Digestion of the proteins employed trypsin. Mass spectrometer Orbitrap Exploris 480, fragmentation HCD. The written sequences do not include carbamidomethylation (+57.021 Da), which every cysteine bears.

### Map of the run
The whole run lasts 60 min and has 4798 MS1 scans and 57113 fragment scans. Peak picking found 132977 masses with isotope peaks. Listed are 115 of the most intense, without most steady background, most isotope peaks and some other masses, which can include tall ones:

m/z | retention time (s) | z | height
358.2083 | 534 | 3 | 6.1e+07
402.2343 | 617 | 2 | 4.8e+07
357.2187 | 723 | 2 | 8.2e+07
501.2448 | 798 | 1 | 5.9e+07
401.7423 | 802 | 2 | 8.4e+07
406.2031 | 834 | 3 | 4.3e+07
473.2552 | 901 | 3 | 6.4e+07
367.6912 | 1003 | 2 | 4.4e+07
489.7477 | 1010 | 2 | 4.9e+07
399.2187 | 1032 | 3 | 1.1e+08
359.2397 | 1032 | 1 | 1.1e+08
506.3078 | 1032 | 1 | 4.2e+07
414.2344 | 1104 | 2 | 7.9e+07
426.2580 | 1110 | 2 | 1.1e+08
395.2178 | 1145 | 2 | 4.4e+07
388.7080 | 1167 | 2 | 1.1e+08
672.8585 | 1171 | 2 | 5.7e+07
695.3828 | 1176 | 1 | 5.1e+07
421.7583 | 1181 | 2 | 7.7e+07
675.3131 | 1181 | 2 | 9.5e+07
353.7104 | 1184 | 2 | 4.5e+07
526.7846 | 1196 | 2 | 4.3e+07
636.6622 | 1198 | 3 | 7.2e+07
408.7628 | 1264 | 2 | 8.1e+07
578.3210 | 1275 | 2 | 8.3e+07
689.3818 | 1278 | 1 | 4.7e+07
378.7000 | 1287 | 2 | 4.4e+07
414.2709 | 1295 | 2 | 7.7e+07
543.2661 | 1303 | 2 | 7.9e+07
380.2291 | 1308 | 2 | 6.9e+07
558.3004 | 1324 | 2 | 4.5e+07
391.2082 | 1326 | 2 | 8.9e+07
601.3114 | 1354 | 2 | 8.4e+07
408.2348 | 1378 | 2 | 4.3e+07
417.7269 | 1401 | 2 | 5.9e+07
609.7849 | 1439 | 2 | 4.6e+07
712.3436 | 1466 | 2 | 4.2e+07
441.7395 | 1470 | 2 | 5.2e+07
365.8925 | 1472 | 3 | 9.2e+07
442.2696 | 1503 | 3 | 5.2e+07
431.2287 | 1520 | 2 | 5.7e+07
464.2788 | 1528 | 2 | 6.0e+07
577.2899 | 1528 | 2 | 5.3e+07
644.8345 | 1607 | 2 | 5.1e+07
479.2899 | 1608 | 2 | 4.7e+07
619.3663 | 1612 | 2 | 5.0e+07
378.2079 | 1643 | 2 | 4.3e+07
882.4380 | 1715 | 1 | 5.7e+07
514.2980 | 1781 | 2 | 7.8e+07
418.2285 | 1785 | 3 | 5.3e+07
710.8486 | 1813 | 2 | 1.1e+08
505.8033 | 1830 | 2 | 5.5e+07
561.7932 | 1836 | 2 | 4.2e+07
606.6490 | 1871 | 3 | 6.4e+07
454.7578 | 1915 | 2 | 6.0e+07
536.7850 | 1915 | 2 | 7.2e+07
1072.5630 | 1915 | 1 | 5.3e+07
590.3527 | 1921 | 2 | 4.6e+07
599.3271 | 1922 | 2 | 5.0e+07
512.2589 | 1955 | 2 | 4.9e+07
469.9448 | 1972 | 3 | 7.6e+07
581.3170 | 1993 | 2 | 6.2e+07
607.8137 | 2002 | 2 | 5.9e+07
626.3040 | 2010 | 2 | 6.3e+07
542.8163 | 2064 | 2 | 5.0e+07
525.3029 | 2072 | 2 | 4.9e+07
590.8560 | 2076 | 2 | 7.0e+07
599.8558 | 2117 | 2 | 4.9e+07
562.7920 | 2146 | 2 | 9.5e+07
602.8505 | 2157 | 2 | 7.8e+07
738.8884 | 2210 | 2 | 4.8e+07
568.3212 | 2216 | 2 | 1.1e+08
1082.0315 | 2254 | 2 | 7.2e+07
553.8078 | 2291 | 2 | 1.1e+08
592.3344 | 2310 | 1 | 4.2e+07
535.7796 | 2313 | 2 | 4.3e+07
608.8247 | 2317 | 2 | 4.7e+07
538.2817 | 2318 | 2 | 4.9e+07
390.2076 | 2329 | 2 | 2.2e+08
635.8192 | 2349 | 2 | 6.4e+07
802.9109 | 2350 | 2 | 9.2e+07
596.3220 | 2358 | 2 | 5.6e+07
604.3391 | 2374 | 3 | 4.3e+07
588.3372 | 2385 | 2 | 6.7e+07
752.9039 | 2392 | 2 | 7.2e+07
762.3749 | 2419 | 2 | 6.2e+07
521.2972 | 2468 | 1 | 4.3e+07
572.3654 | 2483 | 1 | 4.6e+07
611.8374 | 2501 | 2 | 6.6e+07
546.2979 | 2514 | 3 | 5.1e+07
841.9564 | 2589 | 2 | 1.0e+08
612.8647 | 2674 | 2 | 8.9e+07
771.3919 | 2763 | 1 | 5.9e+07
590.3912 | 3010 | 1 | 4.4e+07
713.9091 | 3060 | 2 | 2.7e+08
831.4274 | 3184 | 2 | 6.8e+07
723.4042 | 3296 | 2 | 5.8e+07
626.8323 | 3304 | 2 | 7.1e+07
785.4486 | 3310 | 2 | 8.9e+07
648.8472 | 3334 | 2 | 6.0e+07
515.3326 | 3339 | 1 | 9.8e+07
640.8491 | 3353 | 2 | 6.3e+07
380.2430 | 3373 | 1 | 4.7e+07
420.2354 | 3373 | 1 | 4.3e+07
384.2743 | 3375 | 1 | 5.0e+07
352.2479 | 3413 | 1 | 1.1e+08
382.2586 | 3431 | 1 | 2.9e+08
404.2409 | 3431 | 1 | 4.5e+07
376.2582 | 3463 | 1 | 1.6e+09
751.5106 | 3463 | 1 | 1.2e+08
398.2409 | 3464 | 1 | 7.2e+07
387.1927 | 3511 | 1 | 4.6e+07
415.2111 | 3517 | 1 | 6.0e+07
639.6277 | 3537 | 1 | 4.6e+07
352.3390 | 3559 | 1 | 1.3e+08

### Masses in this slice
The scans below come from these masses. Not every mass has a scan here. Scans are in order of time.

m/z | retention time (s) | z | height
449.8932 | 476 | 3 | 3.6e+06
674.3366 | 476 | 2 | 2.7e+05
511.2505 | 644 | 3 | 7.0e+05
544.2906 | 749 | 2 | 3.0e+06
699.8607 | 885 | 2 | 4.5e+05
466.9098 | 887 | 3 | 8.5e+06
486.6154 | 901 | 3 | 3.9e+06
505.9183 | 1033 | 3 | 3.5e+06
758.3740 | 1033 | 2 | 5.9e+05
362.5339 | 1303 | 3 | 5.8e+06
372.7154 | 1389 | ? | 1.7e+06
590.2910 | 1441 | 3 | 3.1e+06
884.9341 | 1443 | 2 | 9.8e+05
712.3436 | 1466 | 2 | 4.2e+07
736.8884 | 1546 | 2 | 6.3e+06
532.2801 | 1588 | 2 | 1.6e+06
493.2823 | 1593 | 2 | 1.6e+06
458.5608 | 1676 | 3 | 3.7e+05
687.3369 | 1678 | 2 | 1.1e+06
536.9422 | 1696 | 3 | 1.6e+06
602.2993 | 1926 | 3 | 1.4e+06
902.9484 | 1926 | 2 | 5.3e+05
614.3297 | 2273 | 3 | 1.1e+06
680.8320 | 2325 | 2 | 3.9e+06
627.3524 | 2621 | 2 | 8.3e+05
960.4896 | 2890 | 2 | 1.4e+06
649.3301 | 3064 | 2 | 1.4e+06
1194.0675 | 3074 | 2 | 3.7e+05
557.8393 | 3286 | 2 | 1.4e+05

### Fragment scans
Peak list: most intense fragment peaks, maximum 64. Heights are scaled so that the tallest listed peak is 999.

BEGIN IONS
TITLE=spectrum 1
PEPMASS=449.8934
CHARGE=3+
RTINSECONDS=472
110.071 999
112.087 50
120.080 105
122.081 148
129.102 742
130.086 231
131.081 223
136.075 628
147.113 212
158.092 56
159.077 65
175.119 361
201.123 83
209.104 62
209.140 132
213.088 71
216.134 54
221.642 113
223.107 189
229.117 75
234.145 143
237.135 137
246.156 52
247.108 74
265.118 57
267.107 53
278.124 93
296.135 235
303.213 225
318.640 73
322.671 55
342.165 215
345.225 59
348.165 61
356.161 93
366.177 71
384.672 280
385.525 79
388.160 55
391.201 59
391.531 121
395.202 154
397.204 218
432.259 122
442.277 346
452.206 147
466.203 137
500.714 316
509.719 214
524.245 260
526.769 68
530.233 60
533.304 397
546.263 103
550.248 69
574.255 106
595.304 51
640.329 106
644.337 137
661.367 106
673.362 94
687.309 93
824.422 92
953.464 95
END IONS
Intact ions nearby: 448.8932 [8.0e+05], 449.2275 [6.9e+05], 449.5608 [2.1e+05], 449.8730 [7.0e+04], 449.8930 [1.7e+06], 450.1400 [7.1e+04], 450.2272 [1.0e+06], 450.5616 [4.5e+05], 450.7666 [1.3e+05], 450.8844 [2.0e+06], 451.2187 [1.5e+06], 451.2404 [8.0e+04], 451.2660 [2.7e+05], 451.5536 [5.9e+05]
Assigned peaks: 175.119 y1 +R, 303.213 y2 +K, 432.259 y3 +E, 533.304 y4 +T, 661.367 y5 +Q, 824.422 y6 +Y, 953.464 y7 +E, 526.769 y8++ +V, 595.304 y9++ +H, 397.204 y9+++, 159.077 b2 +SA, 296.135 b3 +H, 395.202 b4 +V, 524.245 b5 +E, 687.309 b6 +Y, 158.092 y1-NH3, 644.337 y5-NH3, 322.671 y5-NH3++, 278.124 b3-H2O, 131.081 a2, 201.123 internal VE-CO, 209.104 internal AH, 209.140 internal HV-CO, 229.117 internal VE, 237.135 internal HV, 348.165 internal HVE-H2O, 366.177 internal HVE, 110.071 imm H, 112.087 imm R-NH3, 136.075 imm Y
First choice: SAHVEYQTEKR
Match probability: 99%

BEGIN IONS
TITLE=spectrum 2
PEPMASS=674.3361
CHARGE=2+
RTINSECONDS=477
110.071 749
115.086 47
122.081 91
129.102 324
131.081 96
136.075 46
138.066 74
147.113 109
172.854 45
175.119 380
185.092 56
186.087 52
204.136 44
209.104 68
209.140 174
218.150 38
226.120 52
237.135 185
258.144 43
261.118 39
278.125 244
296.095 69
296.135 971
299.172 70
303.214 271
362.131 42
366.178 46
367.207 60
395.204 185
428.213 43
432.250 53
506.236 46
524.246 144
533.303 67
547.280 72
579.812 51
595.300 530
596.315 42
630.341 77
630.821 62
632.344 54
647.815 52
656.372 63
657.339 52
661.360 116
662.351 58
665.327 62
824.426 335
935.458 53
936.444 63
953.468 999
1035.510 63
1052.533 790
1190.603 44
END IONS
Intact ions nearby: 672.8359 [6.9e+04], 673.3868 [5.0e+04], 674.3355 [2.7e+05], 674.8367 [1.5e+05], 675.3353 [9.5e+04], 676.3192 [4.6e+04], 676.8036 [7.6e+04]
The same neutral mass as scan 1, in a different charge state and at about the same time. Recurring here: that scan's b5, y1, y2, y4, y5, y6, y7 and y9++.
Assigned peaks: 175.119 y1 +R, 303.214 y2 +K, 533.303 y4 +TE, 661.360 y5 +Q, 824.426 y6 +Y, 953.468 y7 +E, 1052.533 y8 +V, 595.300 y9++ +H, 630.821 y10++ +A, 296.135 b3 +SAH, 395.204 b4 +V, 524.246 b5 +E, 935.458 y7-H2O, 936.444 y7-NH3, 1035.510 y8-NH3, 278.125 b3-H2O, 506.236 b5-H2O, 131.081 a2, 367.207 a4, 665.327 precursor-H2O++, 209.104 internal AH, 209.140 internal HV-CO, 237.135 internal HV, 258.144 internal EK, 366.178 internal HVE, 110.071 imm H, 136.075 imm Y
First choice: SAHVEYQTEKR
Match probability: 99%

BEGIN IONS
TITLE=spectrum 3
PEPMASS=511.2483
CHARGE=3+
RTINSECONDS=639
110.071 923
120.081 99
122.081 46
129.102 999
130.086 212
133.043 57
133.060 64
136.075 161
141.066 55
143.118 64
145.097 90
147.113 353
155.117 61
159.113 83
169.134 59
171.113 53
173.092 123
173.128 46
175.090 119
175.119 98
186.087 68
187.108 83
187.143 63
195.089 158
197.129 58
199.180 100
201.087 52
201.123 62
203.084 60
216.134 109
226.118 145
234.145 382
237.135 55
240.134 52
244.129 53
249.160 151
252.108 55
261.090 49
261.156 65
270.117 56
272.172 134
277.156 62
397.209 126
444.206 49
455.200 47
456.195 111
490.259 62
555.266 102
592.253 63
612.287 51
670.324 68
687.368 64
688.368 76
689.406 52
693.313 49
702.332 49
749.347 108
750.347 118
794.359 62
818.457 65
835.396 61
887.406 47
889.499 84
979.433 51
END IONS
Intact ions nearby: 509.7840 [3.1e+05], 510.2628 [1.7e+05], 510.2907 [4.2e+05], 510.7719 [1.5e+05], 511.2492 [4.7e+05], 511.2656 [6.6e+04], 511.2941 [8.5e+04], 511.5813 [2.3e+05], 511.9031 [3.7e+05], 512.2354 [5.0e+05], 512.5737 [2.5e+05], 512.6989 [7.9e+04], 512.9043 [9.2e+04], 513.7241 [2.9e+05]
Assigned peaks: 147.113 y1 +K, 261.156 y2 +N, 490.259 y4 +TQ, 750.347 y6 +ME, 887.406 y7 +H, 444.206 y7++, 702.332 y12++, 693.313 b12++, 129.102 y1-H2O, 130.086 y1-NH3, 244.129 y2-NH3, 670.324 y12-CH4SO++, 110.071 imm H
First choice: KANM[Oxidation]LAHMETQNK
Match probability: 99%

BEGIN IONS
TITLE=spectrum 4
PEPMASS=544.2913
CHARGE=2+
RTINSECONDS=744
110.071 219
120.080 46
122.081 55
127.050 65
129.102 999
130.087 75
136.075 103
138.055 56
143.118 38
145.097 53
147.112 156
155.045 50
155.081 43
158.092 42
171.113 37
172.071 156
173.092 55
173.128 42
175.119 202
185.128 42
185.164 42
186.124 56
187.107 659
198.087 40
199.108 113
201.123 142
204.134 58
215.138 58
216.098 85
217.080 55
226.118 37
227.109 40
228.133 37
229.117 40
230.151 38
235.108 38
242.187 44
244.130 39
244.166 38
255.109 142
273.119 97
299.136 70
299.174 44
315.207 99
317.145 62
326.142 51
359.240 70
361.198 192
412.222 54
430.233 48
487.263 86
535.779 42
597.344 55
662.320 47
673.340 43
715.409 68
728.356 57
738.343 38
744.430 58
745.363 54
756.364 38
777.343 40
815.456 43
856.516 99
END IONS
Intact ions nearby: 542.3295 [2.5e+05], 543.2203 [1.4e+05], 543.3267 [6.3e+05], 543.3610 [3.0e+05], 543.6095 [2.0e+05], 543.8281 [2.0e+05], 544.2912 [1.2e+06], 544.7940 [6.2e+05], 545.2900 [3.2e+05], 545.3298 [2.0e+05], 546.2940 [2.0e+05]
Assigned peaks: 187.107 y2 +PA, 315.207 y3 +K, 744.430 y7, 815.456 y8 +A, 172.071 b2 +GN, 273.119 b3 +T, 155.045 b2-NH3, 255.109 b3-H2O, 326.142 b4-H2O, 756.364 b8-NH3, 535.779 precursor-NH3++, 299.136 internal TNT-H2O, 317.145 internal TNT
First choice: GNTATNTLKPA
Match probability: 99%

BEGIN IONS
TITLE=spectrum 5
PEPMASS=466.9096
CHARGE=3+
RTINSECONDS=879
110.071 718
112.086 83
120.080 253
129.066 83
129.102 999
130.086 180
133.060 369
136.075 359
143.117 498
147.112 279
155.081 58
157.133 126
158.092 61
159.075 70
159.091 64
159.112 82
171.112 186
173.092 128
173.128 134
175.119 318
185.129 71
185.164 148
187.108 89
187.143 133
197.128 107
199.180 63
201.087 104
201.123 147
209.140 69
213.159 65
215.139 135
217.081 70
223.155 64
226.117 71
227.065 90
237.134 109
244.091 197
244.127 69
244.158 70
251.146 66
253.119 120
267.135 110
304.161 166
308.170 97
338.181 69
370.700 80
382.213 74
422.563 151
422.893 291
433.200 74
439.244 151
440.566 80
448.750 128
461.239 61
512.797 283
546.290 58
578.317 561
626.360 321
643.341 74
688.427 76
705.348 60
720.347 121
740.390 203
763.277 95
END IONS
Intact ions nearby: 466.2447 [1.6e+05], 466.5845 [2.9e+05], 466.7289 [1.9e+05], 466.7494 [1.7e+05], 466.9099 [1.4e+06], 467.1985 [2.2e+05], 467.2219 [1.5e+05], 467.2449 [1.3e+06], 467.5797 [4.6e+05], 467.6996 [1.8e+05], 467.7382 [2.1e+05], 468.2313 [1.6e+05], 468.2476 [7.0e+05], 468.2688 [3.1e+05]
Assigned peaks: 175.119 y1 +R, 304.161 y2 +E, 433.200 y3 +E, 546.290 y4 +L, 643.341 y5 +P, 740.390 y6 +P, 370.700 y6++, 448.750 y7++ +R, 512.797 y8++ +K, 578.317 y9++ +M, 244.091 b2 +DQ, 158.092 y1-NH3, 227.065 b2-NH3, 461.239 precursor-NH3+++, 112.086 imm R-NH3
First choice: DQMKRPPLEER
Match probability: 99%

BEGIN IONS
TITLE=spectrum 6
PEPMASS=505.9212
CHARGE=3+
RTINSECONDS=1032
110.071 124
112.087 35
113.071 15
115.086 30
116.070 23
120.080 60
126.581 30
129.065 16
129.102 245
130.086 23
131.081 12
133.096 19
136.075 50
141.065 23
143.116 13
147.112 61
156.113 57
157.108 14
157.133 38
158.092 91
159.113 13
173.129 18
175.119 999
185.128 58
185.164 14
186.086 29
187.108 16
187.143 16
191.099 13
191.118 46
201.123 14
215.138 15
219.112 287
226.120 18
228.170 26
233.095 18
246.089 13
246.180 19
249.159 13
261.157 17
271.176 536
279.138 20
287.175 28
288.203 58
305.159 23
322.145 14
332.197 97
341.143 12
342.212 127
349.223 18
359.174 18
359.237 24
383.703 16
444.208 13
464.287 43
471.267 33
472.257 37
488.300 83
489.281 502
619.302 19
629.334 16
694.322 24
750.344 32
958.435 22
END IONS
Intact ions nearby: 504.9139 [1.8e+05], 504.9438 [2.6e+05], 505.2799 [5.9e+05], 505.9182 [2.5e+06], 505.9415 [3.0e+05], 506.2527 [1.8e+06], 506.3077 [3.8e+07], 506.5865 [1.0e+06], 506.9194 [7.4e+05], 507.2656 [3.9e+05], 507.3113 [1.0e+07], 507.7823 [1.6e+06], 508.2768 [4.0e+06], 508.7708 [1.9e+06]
Against scan 3, the neutral mass is about 15.98 Da lighter. Shared peaks include that scan's y1, y2, y6 and y7++.
Assigned peaks: 147.112 y1 +K, 261.157 y2 +N, 131.081 y2++, 619.302 y5 +ETQ, 750.344 y6 +M, 444.208 y7++ +H, 958.435 y8 +A, 694.322 y12++, 629.334 b6, 383.703 b7++ +H, 129.102 y1-H2O, 130.086 y1-NH3, 110.071 imm H
First choice: KANMLAHMETQNK
Match probability: 90%

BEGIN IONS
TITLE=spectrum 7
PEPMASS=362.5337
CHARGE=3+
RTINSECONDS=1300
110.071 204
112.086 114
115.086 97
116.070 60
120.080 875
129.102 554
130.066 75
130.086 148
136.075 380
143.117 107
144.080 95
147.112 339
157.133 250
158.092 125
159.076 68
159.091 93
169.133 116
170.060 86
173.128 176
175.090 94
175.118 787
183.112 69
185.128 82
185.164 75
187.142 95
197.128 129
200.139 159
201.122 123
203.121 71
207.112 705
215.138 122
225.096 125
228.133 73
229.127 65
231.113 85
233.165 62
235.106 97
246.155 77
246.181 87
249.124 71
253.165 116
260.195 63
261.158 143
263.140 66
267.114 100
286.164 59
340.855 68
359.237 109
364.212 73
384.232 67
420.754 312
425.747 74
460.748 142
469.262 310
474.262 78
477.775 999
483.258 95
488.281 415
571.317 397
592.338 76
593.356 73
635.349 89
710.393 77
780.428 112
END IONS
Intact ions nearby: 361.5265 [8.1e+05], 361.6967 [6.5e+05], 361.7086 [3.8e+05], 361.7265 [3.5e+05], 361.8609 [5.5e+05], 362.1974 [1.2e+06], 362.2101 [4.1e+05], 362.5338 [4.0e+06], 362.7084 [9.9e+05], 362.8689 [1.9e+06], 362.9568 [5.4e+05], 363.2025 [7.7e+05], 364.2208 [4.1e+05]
Assigned peaks: 175.118 y1 +R, 474.262 y4 +LAD, 571.317 y5 +P, 286.164 y5++, 364.212 y6++ +R, 420.754 y7++ +I, 477.775 y8++ +N, 158.092 y1-NH3, 710.393 y6-NH3, 469.262 y8-NH3++, 384.232 internal NIR, 112.086 imm R-NH3
First choice: MNIRPLADR
Match probability: 95%

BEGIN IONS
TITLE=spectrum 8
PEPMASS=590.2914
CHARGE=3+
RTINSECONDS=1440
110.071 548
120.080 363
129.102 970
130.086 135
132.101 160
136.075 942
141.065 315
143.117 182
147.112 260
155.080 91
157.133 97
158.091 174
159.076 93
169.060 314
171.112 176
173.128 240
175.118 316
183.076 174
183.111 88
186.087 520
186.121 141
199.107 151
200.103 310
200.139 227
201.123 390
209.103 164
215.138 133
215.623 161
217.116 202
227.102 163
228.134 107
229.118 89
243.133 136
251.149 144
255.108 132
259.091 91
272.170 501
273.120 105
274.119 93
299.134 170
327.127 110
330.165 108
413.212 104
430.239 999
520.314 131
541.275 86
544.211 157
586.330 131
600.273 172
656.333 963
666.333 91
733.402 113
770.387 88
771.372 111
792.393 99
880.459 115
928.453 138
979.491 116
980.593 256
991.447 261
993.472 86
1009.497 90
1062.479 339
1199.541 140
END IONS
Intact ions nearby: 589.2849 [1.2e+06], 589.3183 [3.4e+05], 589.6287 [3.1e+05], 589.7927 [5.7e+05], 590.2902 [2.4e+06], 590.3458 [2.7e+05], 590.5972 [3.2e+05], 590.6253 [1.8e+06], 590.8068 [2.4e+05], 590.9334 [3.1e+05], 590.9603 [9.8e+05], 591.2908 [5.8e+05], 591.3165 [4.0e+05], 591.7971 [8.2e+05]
Assigned peaks: 175.118 y1 +R, 430.239 y4 +PGT, 215.623 y4++, 656.333 y6 +PE, 991.447 y9 +GYD, 1062.479 y10 +A, 1199.541 y11 +H, 600.273 y11++, 792.393 y15++, 186.087 b2 +AN, 273.120 b3 +S, 413.212 y4-NH3, 541.275 y5-H2O, 169.060 b2-NH3, 255.108 b3-H2O, 327.127 b4-NH3, 158.091 a2, 141.065 internal SA-H2O, 155.080 internal PG, 159.076 internal SA, 199.107 internal PE-CO, 209.103 internal HA, 227.102 internal PE, 251.149 internal LH, 110.071 imm H, 136.075 imm Y
First choice: ANSAILHAGYDPEPGTR
Match probability: 99%

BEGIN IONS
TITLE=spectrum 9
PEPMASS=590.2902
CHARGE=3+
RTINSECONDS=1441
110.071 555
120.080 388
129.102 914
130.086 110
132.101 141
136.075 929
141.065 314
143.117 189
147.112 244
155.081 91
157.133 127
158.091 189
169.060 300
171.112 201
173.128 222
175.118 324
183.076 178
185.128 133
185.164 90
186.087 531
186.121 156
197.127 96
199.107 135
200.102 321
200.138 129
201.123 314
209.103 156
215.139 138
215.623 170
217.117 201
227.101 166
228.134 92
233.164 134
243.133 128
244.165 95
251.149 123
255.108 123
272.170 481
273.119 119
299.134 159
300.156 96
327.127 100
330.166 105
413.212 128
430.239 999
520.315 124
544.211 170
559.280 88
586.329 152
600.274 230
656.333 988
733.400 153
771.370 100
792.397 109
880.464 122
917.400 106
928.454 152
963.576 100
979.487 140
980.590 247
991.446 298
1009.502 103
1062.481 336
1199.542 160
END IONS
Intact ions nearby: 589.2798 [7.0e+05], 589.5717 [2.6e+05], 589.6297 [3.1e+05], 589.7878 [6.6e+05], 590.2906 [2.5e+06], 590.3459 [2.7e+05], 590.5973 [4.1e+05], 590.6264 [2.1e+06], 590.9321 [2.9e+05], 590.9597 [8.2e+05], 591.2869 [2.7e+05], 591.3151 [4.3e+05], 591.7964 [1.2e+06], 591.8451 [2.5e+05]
The same precursor as scan 8 and at about the same time. The peaks in common include that scan's y4, y4++, y6, y9, y10, y11, y11++ and y15++.
Assigned peaks: 175.118 y1 +R, 430.239 y4 +PGT, 215.623 y4++, 559.280 y5 +E, 656.333 y6 +P, 991.446 y9 +GYD, 1062.481 y10 +A, 1199.542 y11 +H, 600.274 y11++, 792.397 y15++, 186.087 b2 +AN, 273.119 b3 +S, 413.212 y4-NH3, 917.400 y8-NH3, 169.060 b2-NH3, 255.108 b3-H2O, 327.127 b4-NH3, 158.091 a2, 155.081 internal PG, 157.133 internal AI-CO, 185.128 internal AI, 199.107 internal PE-CO, 209.103 internal HA, 227.101 internal PE, 251.149 internal LH, 110.071 imm H, 136.075 imm Y
First choice: ANSAILHAGYDPEPGTR
Match probability: 99%
Probably co-isolated: VAEFFGKEPR [z=2] - 171.112 b2, 272.170 y2, 300.156 b3, 586.329 y5, 733.400 y6, 880.464 y7, 1009.502 y8

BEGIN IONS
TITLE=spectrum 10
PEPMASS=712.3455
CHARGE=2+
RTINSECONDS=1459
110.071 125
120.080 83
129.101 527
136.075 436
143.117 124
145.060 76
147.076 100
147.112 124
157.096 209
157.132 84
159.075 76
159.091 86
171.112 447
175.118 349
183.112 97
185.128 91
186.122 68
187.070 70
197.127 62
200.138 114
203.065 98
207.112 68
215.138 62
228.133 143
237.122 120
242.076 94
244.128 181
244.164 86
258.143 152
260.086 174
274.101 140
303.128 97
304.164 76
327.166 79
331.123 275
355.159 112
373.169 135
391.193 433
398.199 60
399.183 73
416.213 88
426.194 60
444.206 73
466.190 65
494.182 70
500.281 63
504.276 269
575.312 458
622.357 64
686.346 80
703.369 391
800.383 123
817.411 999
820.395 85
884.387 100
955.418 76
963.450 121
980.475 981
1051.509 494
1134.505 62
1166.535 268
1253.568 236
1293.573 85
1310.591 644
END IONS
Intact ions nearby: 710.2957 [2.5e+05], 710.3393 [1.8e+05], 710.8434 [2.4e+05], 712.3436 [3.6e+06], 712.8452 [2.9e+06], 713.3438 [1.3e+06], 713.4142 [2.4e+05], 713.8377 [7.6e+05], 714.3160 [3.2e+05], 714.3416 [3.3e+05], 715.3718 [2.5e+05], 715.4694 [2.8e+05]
Assigned peaks: none
First choice: no peptide assigned

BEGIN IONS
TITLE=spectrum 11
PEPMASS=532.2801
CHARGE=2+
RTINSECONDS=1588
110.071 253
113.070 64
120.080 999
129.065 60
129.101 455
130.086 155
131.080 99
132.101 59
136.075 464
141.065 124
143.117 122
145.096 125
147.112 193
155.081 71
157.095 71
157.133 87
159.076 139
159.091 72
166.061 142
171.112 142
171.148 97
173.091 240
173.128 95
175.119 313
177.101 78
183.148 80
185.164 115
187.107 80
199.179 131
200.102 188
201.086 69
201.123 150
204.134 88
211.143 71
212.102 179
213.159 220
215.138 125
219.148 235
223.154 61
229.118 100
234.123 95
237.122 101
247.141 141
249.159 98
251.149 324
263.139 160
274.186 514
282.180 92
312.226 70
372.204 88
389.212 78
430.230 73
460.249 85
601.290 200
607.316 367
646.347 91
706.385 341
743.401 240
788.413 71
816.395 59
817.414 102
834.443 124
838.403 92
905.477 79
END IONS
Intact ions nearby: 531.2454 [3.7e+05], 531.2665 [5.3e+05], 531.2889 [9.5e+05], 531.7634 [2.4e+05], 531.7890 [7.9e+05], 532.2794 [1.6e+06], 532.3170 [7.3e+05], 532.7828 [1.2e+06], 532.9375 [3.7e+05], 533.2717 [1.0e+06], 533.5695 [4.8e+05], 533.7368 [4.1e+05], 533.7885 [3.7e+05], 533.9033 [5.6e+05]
Assigned peaks: 175.119 y1 +R, 274.186 y2 +V, 389.212 y3 +D, 460.249 y4 +A, 607.316 y5 +F, 706.385 y6 +V, 834.443 y7 +Q, 905.477 y8 +A, 159.076 b2 +GT, 817.414 y7-NH3, 141.065 b2-H2O, 212.102 b3-H2O, 131.080 a2, 120.080 imm F
First choice: GTAQVFADVR
Match probability: 99%

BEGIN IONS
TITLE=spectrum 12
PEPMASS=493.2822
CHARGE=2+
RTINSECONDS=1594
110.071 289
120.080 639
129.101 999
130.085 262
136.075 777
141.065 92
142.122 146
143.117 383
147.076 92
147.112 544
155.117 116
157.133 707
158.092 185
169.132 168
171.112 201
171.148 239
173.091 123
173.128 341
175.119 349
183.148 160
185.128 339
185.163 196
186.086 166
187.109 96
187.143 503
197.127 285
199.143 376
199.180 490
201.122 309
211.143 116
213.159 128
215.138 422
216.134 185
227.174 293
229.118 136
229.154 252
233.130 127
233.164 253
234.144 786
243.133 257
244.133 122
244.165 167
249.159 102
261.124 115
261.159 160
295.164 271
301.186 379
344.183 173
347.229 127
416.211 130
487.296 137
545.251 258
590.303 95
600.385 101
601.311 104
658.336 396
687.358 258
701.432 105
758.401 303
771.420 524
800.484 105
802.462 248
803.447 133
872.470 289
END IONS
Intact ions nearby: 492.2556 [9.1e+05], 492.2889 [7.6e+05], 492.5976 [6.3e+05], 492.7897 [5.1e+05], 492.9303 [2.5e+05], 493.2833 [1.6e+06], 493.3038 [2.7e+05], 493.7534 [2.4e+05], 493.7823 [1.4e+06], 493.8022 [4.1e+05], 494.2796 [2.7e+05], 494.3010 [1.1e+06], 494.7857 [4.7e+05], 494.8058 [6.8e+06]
Assigned peaks: 147.112 y1 +K, 244.165 y2 +P, 301.186 y3 +G, 416.211 y4 +D, 545.251 y5 +E, 658.336 y6 +I, 771.420 y7 +L, 872.470 y8 +T, 215.138 b2 +LT, 129.101 y1-H2O, 130.085 y1-NH3, 197.127 b2-H2O, 187.143 a2
First choice: LTLIEDGPK
Match probability: 99%

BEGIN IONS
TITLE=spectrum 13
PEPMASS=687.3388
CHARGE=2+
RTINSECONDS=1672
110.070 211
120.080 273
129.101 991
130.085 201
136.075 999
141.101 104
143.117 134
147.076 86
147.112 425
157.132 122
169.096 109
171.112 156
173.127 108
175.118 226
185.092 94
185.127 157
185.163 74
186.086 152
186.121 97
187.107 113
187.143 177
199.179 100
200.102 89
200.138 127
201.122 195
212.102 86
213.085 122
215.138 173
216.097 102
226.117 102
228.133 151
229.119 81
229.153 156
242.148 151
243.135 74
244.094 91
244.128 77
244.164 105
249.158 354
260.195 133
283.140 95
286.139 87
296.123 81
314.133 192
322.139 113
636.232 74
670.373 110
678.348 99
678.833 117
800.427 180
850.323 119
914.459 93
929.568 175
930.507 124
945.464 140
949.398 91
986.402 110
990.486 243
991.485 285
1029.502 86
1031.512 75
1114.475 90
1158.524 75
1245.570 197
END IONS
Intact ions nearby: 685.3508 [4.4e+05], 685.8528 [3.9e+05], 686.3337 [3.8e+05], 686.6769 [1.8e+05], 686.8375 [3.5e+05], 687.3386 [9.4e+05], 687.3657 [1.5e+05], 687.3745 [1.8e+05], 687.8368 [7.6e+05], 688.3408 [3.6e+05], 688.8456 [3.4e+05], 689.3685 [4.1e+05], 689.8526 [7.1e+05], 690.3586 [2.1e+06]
Assigned peaks: 147.112 y1 +K, 260.195 y2 +L, 800.427 y6, 914.459 y7 +N, 1029.502 y8 +D, 1158.524 y9 +E, 1245.570 y10 +S, 1114.475 b9, 129.101 y1-H2O, 130.085 y1-NH3
First choice: KSEDNPWEQLK
Match probability: 99%

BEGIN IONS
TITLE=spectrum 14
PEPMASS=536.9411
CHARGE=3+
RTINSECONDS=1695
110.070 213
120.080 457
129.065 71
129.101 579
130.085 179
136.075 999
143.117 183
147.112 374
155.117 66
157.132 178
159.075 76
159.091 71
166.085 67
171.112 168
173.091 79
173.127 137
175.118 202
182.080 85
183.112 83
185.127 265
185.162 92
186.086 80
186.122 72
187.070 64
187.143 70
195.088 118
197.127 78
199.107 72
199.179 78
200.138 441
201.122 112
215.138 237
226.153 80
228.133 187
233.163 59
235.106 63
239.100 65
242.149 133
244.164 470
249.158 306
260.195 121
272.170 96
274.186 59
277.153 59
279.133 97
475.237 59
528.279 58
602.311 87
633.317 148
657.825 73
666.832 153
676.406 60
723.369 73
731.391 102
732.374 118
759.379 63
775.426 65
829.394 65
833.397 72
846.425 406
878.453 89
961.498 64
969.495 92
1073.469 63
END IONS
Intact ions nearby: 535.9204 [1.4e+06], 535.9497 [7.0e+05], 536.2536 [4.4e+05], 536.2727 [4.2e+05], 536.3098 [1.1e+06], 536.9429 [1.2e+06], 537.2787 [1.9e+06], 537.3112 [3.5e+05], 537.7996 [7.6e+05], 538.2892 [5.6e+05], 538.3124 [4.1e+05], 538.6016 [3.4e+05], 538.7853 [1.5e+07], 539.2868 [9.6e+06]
Assigned peaks: 147.112 y1 +K, 260.195 y2 +L, 775.426 y6, 602.311 y10++, 666.832 y11++ +E, 723.369 y12++ +L, 277.153 b2 +YL, 129.101 y1-H2O, 130.085 y1-NH3, 657.825 y11-H2O++, 249.158 a2, 136.075 imm Y
First choice: YLEGEEITREELK
Match probability: 99%

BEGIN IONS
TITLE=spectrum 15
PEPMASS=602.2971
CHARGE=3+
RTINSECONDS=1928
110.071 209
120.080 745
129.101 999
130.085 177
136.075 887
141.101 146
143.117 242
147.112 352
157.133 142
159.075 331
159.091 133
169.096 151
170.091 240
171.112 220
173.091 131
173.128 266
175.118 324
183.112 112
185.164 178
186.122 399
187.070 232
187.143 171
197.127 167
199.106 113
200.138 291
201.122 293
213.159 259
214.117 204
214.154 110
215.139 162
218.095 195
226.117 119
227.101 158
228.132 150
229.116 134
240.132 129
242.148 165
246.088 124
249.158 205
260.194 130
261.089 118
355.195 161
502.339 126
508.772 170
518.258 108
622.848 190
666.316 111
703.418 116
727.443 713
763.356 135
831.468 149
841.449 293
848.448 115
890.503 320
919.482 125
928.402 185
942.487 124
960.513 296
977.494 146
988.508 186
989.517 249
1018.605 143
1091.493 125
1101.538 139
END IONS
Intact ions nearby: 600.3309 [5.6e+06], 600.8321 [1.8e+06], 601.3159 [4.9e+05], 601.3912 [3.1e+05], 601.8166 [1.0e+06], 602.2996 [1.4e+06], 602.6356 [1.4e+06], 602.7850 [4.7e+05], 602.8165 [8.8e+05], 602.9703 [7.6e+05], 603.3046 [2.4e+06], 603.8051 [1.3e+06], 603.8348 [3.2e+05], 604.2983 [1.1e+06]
Assigned peaks: 175.118 y1 +R, 502.339 y4 +LTI, 727.443 y6 +PQ, 890.503 y7 +Y, 1018.605 y8 +K, 622.848 y10++ +PE, 187.070 b2 +DA, 186.122 y3-H2O++, 159.075 a2, 355.195 internal PEK, 518.258 internal PEKY, 136.075 imm Y
First choice: DAMENPEKYPQLTIR
Match probability: 90%

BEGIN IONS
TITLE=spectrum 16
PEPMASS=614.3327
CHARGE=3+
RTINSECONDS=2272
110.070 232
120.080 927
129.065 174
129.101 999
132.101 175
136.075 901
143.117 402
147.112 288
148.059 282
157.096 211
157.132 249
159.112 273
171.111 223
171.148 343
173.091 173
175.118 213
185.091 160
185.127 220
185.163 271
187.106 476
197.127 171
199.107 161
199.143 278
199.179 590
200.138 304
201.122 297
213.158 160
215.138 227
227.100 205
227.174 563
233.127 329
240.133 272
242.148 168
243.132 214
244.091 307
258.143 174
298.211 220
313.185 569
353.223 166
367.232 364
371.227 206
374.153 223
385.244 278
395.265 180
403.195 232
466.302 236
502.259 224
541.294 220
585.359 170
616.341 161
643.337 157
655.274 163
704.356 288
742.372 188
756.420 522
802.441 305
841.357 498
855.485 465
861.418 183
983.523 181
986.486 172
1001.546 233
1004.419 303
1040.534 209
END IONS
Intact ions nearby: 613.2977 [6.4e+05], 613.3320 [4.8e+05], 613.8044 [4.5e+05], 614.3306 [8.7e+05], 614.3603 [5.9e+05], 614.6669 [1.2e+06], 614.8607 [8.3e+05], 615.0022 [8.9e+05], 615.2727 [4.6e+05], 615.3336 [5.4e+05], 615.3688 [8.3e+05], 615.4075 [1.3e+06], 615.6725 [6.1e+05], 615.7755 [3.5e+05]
Assigned peaks: 148.059 y1 +E, 374.153 y3 +PE, 643.337 y5 +RI, 756.420 y6 +L, 855.485 y7 +V, 185.091 b2 +SP, 541.294 b5 +DKI, 704.356 b6 +Y, 986.486 b9 +PGQ, 157.096 a2, 136.075 imm Y
First choice: SPDKIYPGQVLRIPEE
Match probability: 99%

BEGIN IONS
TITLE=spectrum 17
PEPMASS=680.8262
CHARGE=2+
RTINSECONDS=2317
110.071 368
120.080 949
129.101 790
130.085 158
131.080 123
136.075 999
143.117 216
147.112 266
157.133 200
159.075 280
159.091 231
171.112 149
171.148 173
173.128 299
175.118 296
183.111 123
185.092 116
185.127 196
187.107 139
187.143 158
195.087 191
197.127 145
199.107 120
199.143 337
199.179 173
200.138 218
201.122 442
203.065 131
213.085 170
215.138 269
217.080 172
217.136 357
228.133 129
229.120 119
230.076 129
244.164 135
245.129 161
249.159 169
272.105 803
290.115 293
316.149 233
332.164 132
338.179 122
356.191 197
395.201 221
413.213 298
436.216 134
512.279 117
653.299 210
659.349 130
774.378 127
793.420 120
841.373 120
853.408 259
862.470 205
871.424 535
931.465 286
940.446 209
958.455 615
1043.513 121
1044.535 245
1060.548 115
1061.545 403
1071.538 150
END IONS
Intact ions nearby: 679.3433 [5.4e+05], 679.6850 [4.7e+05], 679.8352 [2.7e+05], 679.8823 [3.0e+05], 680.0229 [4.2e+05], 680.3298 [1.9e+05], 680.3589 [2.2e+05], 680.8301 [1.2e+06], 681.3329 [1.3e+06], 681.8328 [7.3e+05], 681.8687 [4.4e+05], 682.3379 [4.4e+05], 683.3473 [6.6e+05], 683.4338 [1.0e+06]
Assigned peaks: 356.191 y3 +HTV, 413.213 y4 +G, 512.279 y5 +V, 659.349 y6 +F, 774.378 y7 +D, 871.424 y8 +P, 436.216 y8++, 958.455 y9 +S, 1071.538 y10 +I, 159.075 b2 +AS, 290.115 b3 +M, 201.122 y2-H2O, 338.179 y3-H2O, 395.201 y4-H2O, 853.408 y8-H2O, 940.446 y9-H2O, 272.105 b3-H2O, 131.080 a2, 332.164 internal SMI, 653.299 internal PDFVGH, 110.071 imm H, 120.080 imm F
First choice: ASMISPDFVGHTV
Match probability: 90%

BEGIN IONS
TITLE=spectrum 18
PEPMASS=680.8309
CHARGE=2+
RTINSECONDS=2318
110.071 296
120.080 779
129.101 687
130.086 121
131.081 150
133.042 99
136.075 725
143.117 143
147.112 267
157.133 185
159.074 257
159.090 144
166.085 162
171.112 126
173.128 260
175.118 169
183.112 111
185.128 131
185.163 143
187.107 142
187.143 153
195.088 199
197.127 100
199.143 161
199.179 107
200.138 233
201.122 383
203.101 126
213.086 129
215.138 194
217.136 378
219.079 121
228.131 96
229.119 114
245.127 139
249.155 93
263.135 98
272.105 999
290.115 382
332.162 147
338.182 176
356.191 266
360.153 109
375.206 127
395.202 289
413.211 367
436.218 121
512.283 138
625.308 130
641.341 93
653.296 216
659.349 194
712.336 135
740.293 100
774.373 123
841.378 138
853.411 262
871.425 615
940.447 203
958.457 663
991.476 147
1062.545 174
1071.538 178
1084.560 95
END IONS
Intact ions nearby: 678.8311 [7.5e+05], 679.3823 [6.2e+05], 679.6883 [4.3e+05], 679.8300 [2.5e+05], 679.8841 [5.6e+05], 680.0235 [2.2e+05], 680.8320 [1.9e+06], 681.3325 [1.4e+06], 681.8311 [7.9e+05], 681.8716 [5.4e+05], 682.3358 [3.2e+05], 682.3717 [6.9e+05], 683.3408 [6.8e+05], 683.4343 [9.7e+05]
Same precursor as scan 17 and at about the same time. Recurring here: that scan's y4, y5, y6, y7, y8, y8++, y9 and y10.
Assigned peaks: 356.191 y3 +HTV, 413.211 y4 +G, 512.283 y5 +V, 659.349 y6 +F, 774.373 y7 +D, 871.425 y8 +P, 436.218 y8++, 958.457 y9 +S, 1071.538 y10 +I, 159.074 b2 +AS, 290.115 b3 +M, 201.122 y2-H2O, 338.182 y3-H2O, 395.202 y4-H2O, 641.341 y6-H2O, 853.411 y8-H2O, 940.447 y9-H2O, 272.105 b3-H2O, 131.081 a2, 195.088 internal GH, 213.086 internal PD, 219.079 internal SM, 332.162 internal SMI, 360.153 internal PDF, 653.296 internal PDFVGH, 110.071 imm H, 120.080 imm F
First choice: ASMISPDFVGHTV
Match probability: 99%

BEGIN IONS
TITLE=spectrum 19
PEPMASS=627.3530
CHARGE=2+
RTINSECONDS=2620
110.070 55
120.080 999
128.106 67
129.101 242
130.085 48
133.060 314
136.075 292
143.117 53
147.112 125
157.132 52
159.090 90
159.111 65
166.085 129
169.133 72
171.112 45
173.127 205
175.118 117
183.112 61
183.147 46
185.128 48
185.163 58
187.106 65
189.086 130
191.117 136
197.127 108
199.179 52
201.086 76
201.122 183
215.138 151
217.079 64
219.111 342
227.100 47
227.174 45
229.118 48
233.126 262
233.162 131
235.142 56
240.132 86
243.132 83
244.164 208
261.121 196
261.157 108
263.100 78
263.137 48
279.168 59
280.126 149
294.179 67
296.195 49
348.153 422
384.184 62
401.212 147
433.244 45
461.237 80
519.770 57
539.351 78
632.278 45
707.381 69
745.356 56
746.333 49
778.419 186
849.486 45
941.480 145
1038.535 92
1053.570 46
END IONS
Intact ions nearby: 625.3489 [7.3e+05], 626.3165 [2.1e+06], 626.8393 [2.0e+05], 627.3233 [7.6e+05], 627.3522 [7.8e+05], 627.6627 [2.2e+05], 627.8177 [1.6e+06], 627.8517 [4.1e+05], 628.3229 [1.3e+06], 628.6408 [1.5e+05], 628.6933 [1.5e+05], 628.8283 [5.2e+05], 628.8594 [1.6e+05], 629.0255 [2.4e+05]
Assigned peaks: 147.112 y1 +K, 244.164 y2 +P, 539.351 y5 +PVV, 849.486 y7 +FY, 1053.570 y9 +GF, 201.122 b2 +VT, 129.101 y1-H2O, 130.085 y1-NH3, 183.112 b2-H2O, 240.132 b3-H2O, 173.127 a2, 296.195 internal PVV, 120.080 imm F, 136.075 imm Y
First choice: VTGFFYPVVPK
Match probability: 80%
Other possibilities: something else (prob. 20%)

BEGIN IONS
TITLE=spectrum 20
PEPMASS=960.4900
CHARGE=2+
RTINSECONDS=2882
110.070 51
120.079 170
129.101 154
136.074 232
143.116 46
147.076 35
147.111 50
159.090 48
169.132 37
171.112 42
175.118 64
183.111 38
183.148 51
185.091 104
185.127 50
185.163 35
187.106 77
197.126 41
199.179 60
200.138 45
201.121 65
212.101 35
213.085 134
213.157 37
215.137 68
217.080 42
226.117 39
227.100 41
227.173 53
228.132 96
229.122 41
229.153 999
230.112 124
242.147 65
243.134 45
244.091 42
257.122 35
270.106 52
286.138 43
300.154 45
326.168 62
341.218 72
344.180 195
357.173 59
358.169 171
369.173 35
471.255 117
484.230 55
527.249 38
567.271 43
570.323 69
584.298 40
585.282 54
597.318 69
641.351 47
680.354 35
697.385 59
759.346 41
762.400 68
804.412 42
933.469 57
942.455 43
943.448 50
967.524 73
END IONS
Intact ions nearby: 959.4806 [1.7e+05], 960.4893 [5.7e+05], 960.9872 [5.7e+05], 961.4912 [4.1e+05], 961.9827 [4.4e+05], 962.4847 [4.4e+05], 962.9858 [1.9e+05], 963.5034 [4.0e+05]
Assigned peaks: 229.153 y2 +PL, 344.180 y3 +D, 230.112 b2 +TQ, 358.169 b3 +Q, 471.255 b4 +I, 570.323 b5 +V, 641.351 b6 +A, 804.412 b7 +Y, 933.469 b8 +E, 326.168 y3-H2O, 212.101 b2-H2O, 213.085 b2-NH3, 143.116 internal VA-CO, 171.112 internal VA, 183.111 internal TV-H2O, 185.127 internal LA, 185.163 internal IV-CO, 201.121 internal TV, 213.157 internal IV, 217.080 internal ES, 242.147 internal QI, 257.122 internal QQ, 300.154 internal LAD, 341.218 internal QIV, 357.173 internal GLAD, 136.074 imm Y
First choice: TQQIVAYESGLADTVDPL
Match probability: 99%

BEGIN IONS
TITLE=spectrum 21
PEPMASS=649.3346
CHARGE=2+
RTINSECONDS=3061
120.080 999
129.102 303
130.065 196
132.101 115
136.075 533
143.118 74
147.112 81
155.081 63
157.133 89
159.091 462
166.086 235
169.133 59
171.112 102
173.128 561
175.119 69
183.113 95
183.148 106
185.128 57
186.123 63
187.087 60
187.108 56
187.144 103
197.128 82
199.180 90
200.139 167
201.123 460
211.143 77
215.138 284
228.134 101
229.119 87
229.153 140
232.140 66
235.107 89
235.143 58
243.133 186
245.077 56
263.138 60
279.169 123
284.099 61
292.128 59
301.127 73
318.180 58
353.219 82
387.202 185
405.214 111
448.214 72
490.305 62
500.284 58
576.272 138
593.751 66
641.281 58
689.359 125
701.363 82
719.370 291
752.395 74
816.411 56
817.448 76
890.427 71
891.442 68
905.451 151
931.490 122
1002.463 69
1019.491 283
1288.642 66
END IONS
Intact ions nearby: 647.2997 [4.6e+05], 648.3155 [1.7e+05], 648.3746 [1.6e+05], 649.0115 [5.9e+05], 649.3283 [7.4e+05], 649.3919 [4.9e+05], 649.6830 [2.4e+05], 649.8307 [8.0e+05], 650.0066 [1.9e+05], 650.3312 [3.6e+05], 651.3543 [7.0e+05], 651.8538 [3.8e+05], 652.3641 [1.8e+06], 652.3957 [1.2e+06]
Assigned peaks: 166.086 y1 +F, 279.169 y2 +L, 200.139 b2 +KA, 719.370 b7, 905.451 b8 +W, 1019.491 b9 +N, 183.113 b2-NH3, 701.363 b7-H2O, 1002.463 b9-NH3, 292.128 internal AGY, 120.080 imm F, 136.075 imm Y, 159.091 imm W
First choice: KAVEAGYWNLF
Match probability: 99%

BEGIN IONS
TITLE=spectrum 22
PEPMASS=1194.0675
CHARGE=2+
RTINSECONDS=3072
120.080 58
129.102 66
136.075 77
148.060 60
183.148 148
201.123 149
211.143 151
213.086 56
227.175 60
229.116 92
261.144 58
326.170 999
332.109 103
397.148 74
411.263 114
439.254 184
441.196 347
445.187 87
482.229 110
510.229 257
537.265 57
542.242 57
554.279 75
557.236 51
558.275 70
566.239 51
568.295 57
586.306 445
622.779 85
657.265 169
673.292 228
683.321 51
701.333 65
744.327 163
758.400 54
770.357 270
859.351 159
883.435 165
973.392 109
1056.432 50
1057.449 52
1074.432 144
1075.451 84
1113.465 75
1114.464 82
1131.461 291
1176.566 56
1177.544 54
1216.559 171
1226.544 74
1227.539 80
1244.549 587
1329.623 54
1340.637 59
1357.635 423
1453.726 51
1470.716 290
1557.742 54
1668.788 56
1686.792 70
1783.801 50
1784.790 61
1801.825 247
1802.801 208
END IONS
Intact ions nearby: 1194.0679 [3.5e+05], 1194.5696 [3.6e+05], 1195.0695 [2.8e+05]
Assigned peaks: 148.060 y1 +E, 261.144 y2 +I, 586.306 y5 +PLD, 701.333 y6 +D, 397.148 b4, 510.229 b5 +L, 673.292 b6 +Y, 744.327 b7 +A, 859.351 b8 +D, 973.392 b9 +N, 1131.461 b11 +TG, 566.239 b11++, 1244.549 b12 +I, 622.779 b12++, 1357.635 b13 +I, 1470.716 b14 +L, 1557.742 b15 +S, 1686.792 b16 +E, 1801.825 b17 +D, 568.295 y5-H2O, 683.321 y6-H2O, 1056.432 b10-H2O, 1113.465 b11-H2O, 557.236 b11-H2O++, 1226.544 b12-H2O, 1668.788 b16-H2O, 1783.801 b17-H2O, 1784.790 b17-NH3, 1216.559 a12, 183.148 internal PL-CO, 201.123 internal LS, 211.143 internal PL, 213.086 internal DP, 227.175 internal II, 229.116 internal LD, 326.170 internal DPL, 332.109 internal SED, 439.254 internal PLDI, 441.196 internal DPLD, 136.075 imm Y, 1114.464 b11-H2O M+1, 1227.539 b12-H2O M+1
First choice: SGDHLYADNTGIILSEDPLDIE
Match probability: 99%

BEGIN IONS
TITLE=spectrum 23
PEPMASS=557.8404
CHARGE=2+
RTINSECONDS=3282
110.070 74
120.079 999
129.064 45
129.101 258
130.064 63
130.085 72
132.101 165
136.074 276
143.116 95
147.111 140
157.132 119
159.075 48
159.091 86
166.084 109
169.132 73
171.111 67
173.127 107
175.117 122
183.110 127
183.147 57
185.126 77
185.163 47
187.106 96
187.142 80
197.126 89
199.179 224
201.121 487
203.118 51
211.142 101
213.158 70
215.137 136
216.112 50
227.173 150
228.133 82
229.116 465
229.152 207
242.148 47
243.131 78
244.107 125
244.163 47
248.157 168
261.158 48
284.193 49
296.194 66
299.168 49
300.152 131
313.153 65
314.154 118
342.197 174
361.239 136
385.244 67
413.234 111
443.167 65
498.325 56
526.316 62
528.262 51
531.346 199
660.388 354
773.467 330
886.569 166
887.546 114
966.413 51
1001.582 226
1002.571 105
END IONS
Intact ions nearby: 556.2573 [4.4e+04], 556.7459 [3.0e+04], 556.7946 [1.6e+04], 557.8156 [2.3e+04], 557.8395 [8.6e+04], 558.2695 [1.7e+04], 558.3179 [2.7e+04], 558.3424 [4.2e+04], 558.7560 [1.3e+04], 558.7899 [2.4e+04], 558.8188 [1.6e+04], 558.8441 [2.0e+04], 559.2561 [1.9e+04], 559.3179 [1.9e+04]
Assigned peaks: 147.111 y1 +K, 248.157 y2 +T, 361.239 y3 +L, 531.346 y5 +GL, 660.388 y6 +E, 773.467 y7 +L, 1001.582 y9 +DL, 229.116 b2 +LD, 342.197 b3 +L, 129.101 y1-H2O, 130.085 y1-NH3, 201.121 a2, 284.193 internal GLL, 300.152 internal LEG, 413.234 internal LLEG
First choice: LDLLEGLLTK
Match probability: 99%

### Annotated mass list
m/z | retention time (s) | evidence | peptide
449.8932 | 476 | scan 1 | SAHVEYQTEKR
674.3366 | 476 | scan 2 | SAHVEYQTEKR
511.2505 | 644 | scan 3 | KANM[Oxidation]LAHMETQNK
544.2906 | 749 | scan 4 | GNTATNTLKPA
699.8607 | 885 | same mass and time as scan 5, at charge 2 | DQMKRPPLEER
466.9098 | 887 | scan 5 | DQMKRPPLEER
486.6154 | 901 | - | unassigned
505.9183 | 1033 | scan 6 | KANMLAHMETQNK
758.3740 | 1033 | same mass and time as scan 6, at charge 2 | KANMLAHMETQNK
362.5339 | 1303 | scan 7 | MNIRPLADR
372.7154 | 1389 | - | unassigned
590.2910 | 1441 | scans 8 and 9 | ANSAILHAGYDPEPGTR
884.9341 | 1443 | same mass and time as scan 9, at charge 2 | ANSAILHAGYDPEPGTR
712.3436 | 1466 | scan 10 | unassigned
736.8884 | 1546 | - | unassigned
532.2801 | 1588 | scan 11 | GTAQVFADVR
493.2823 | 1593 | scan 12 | LTLIEDGPK
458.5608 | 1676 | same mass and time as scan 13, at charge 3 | KSEDNPWEQLK
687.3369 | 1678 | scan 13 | KSEDNPWEQLK
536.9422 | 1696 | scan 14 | YLEGEEITREELK
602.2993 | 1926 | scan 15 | DAMENPEKYPQLTIR
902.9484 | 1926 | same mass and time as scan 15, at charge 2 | DAMENPEKYPQLTIR
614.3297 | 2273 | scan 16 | SPDKIYPGQVLRIPEE
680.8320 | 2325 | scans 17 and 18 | ASMISPDFVGHTV
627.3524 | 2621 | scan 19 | VTGFFYPVVPK (uncertain)
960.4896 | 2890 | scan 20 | TQQIVAYESGLADTVDPL
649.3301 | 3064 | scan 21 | KAVEAGYWNLF
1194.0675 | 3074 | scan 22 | SGDHLYADNTGIILSEDPLDIE
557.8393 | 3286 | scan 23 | LDLLEGLLTK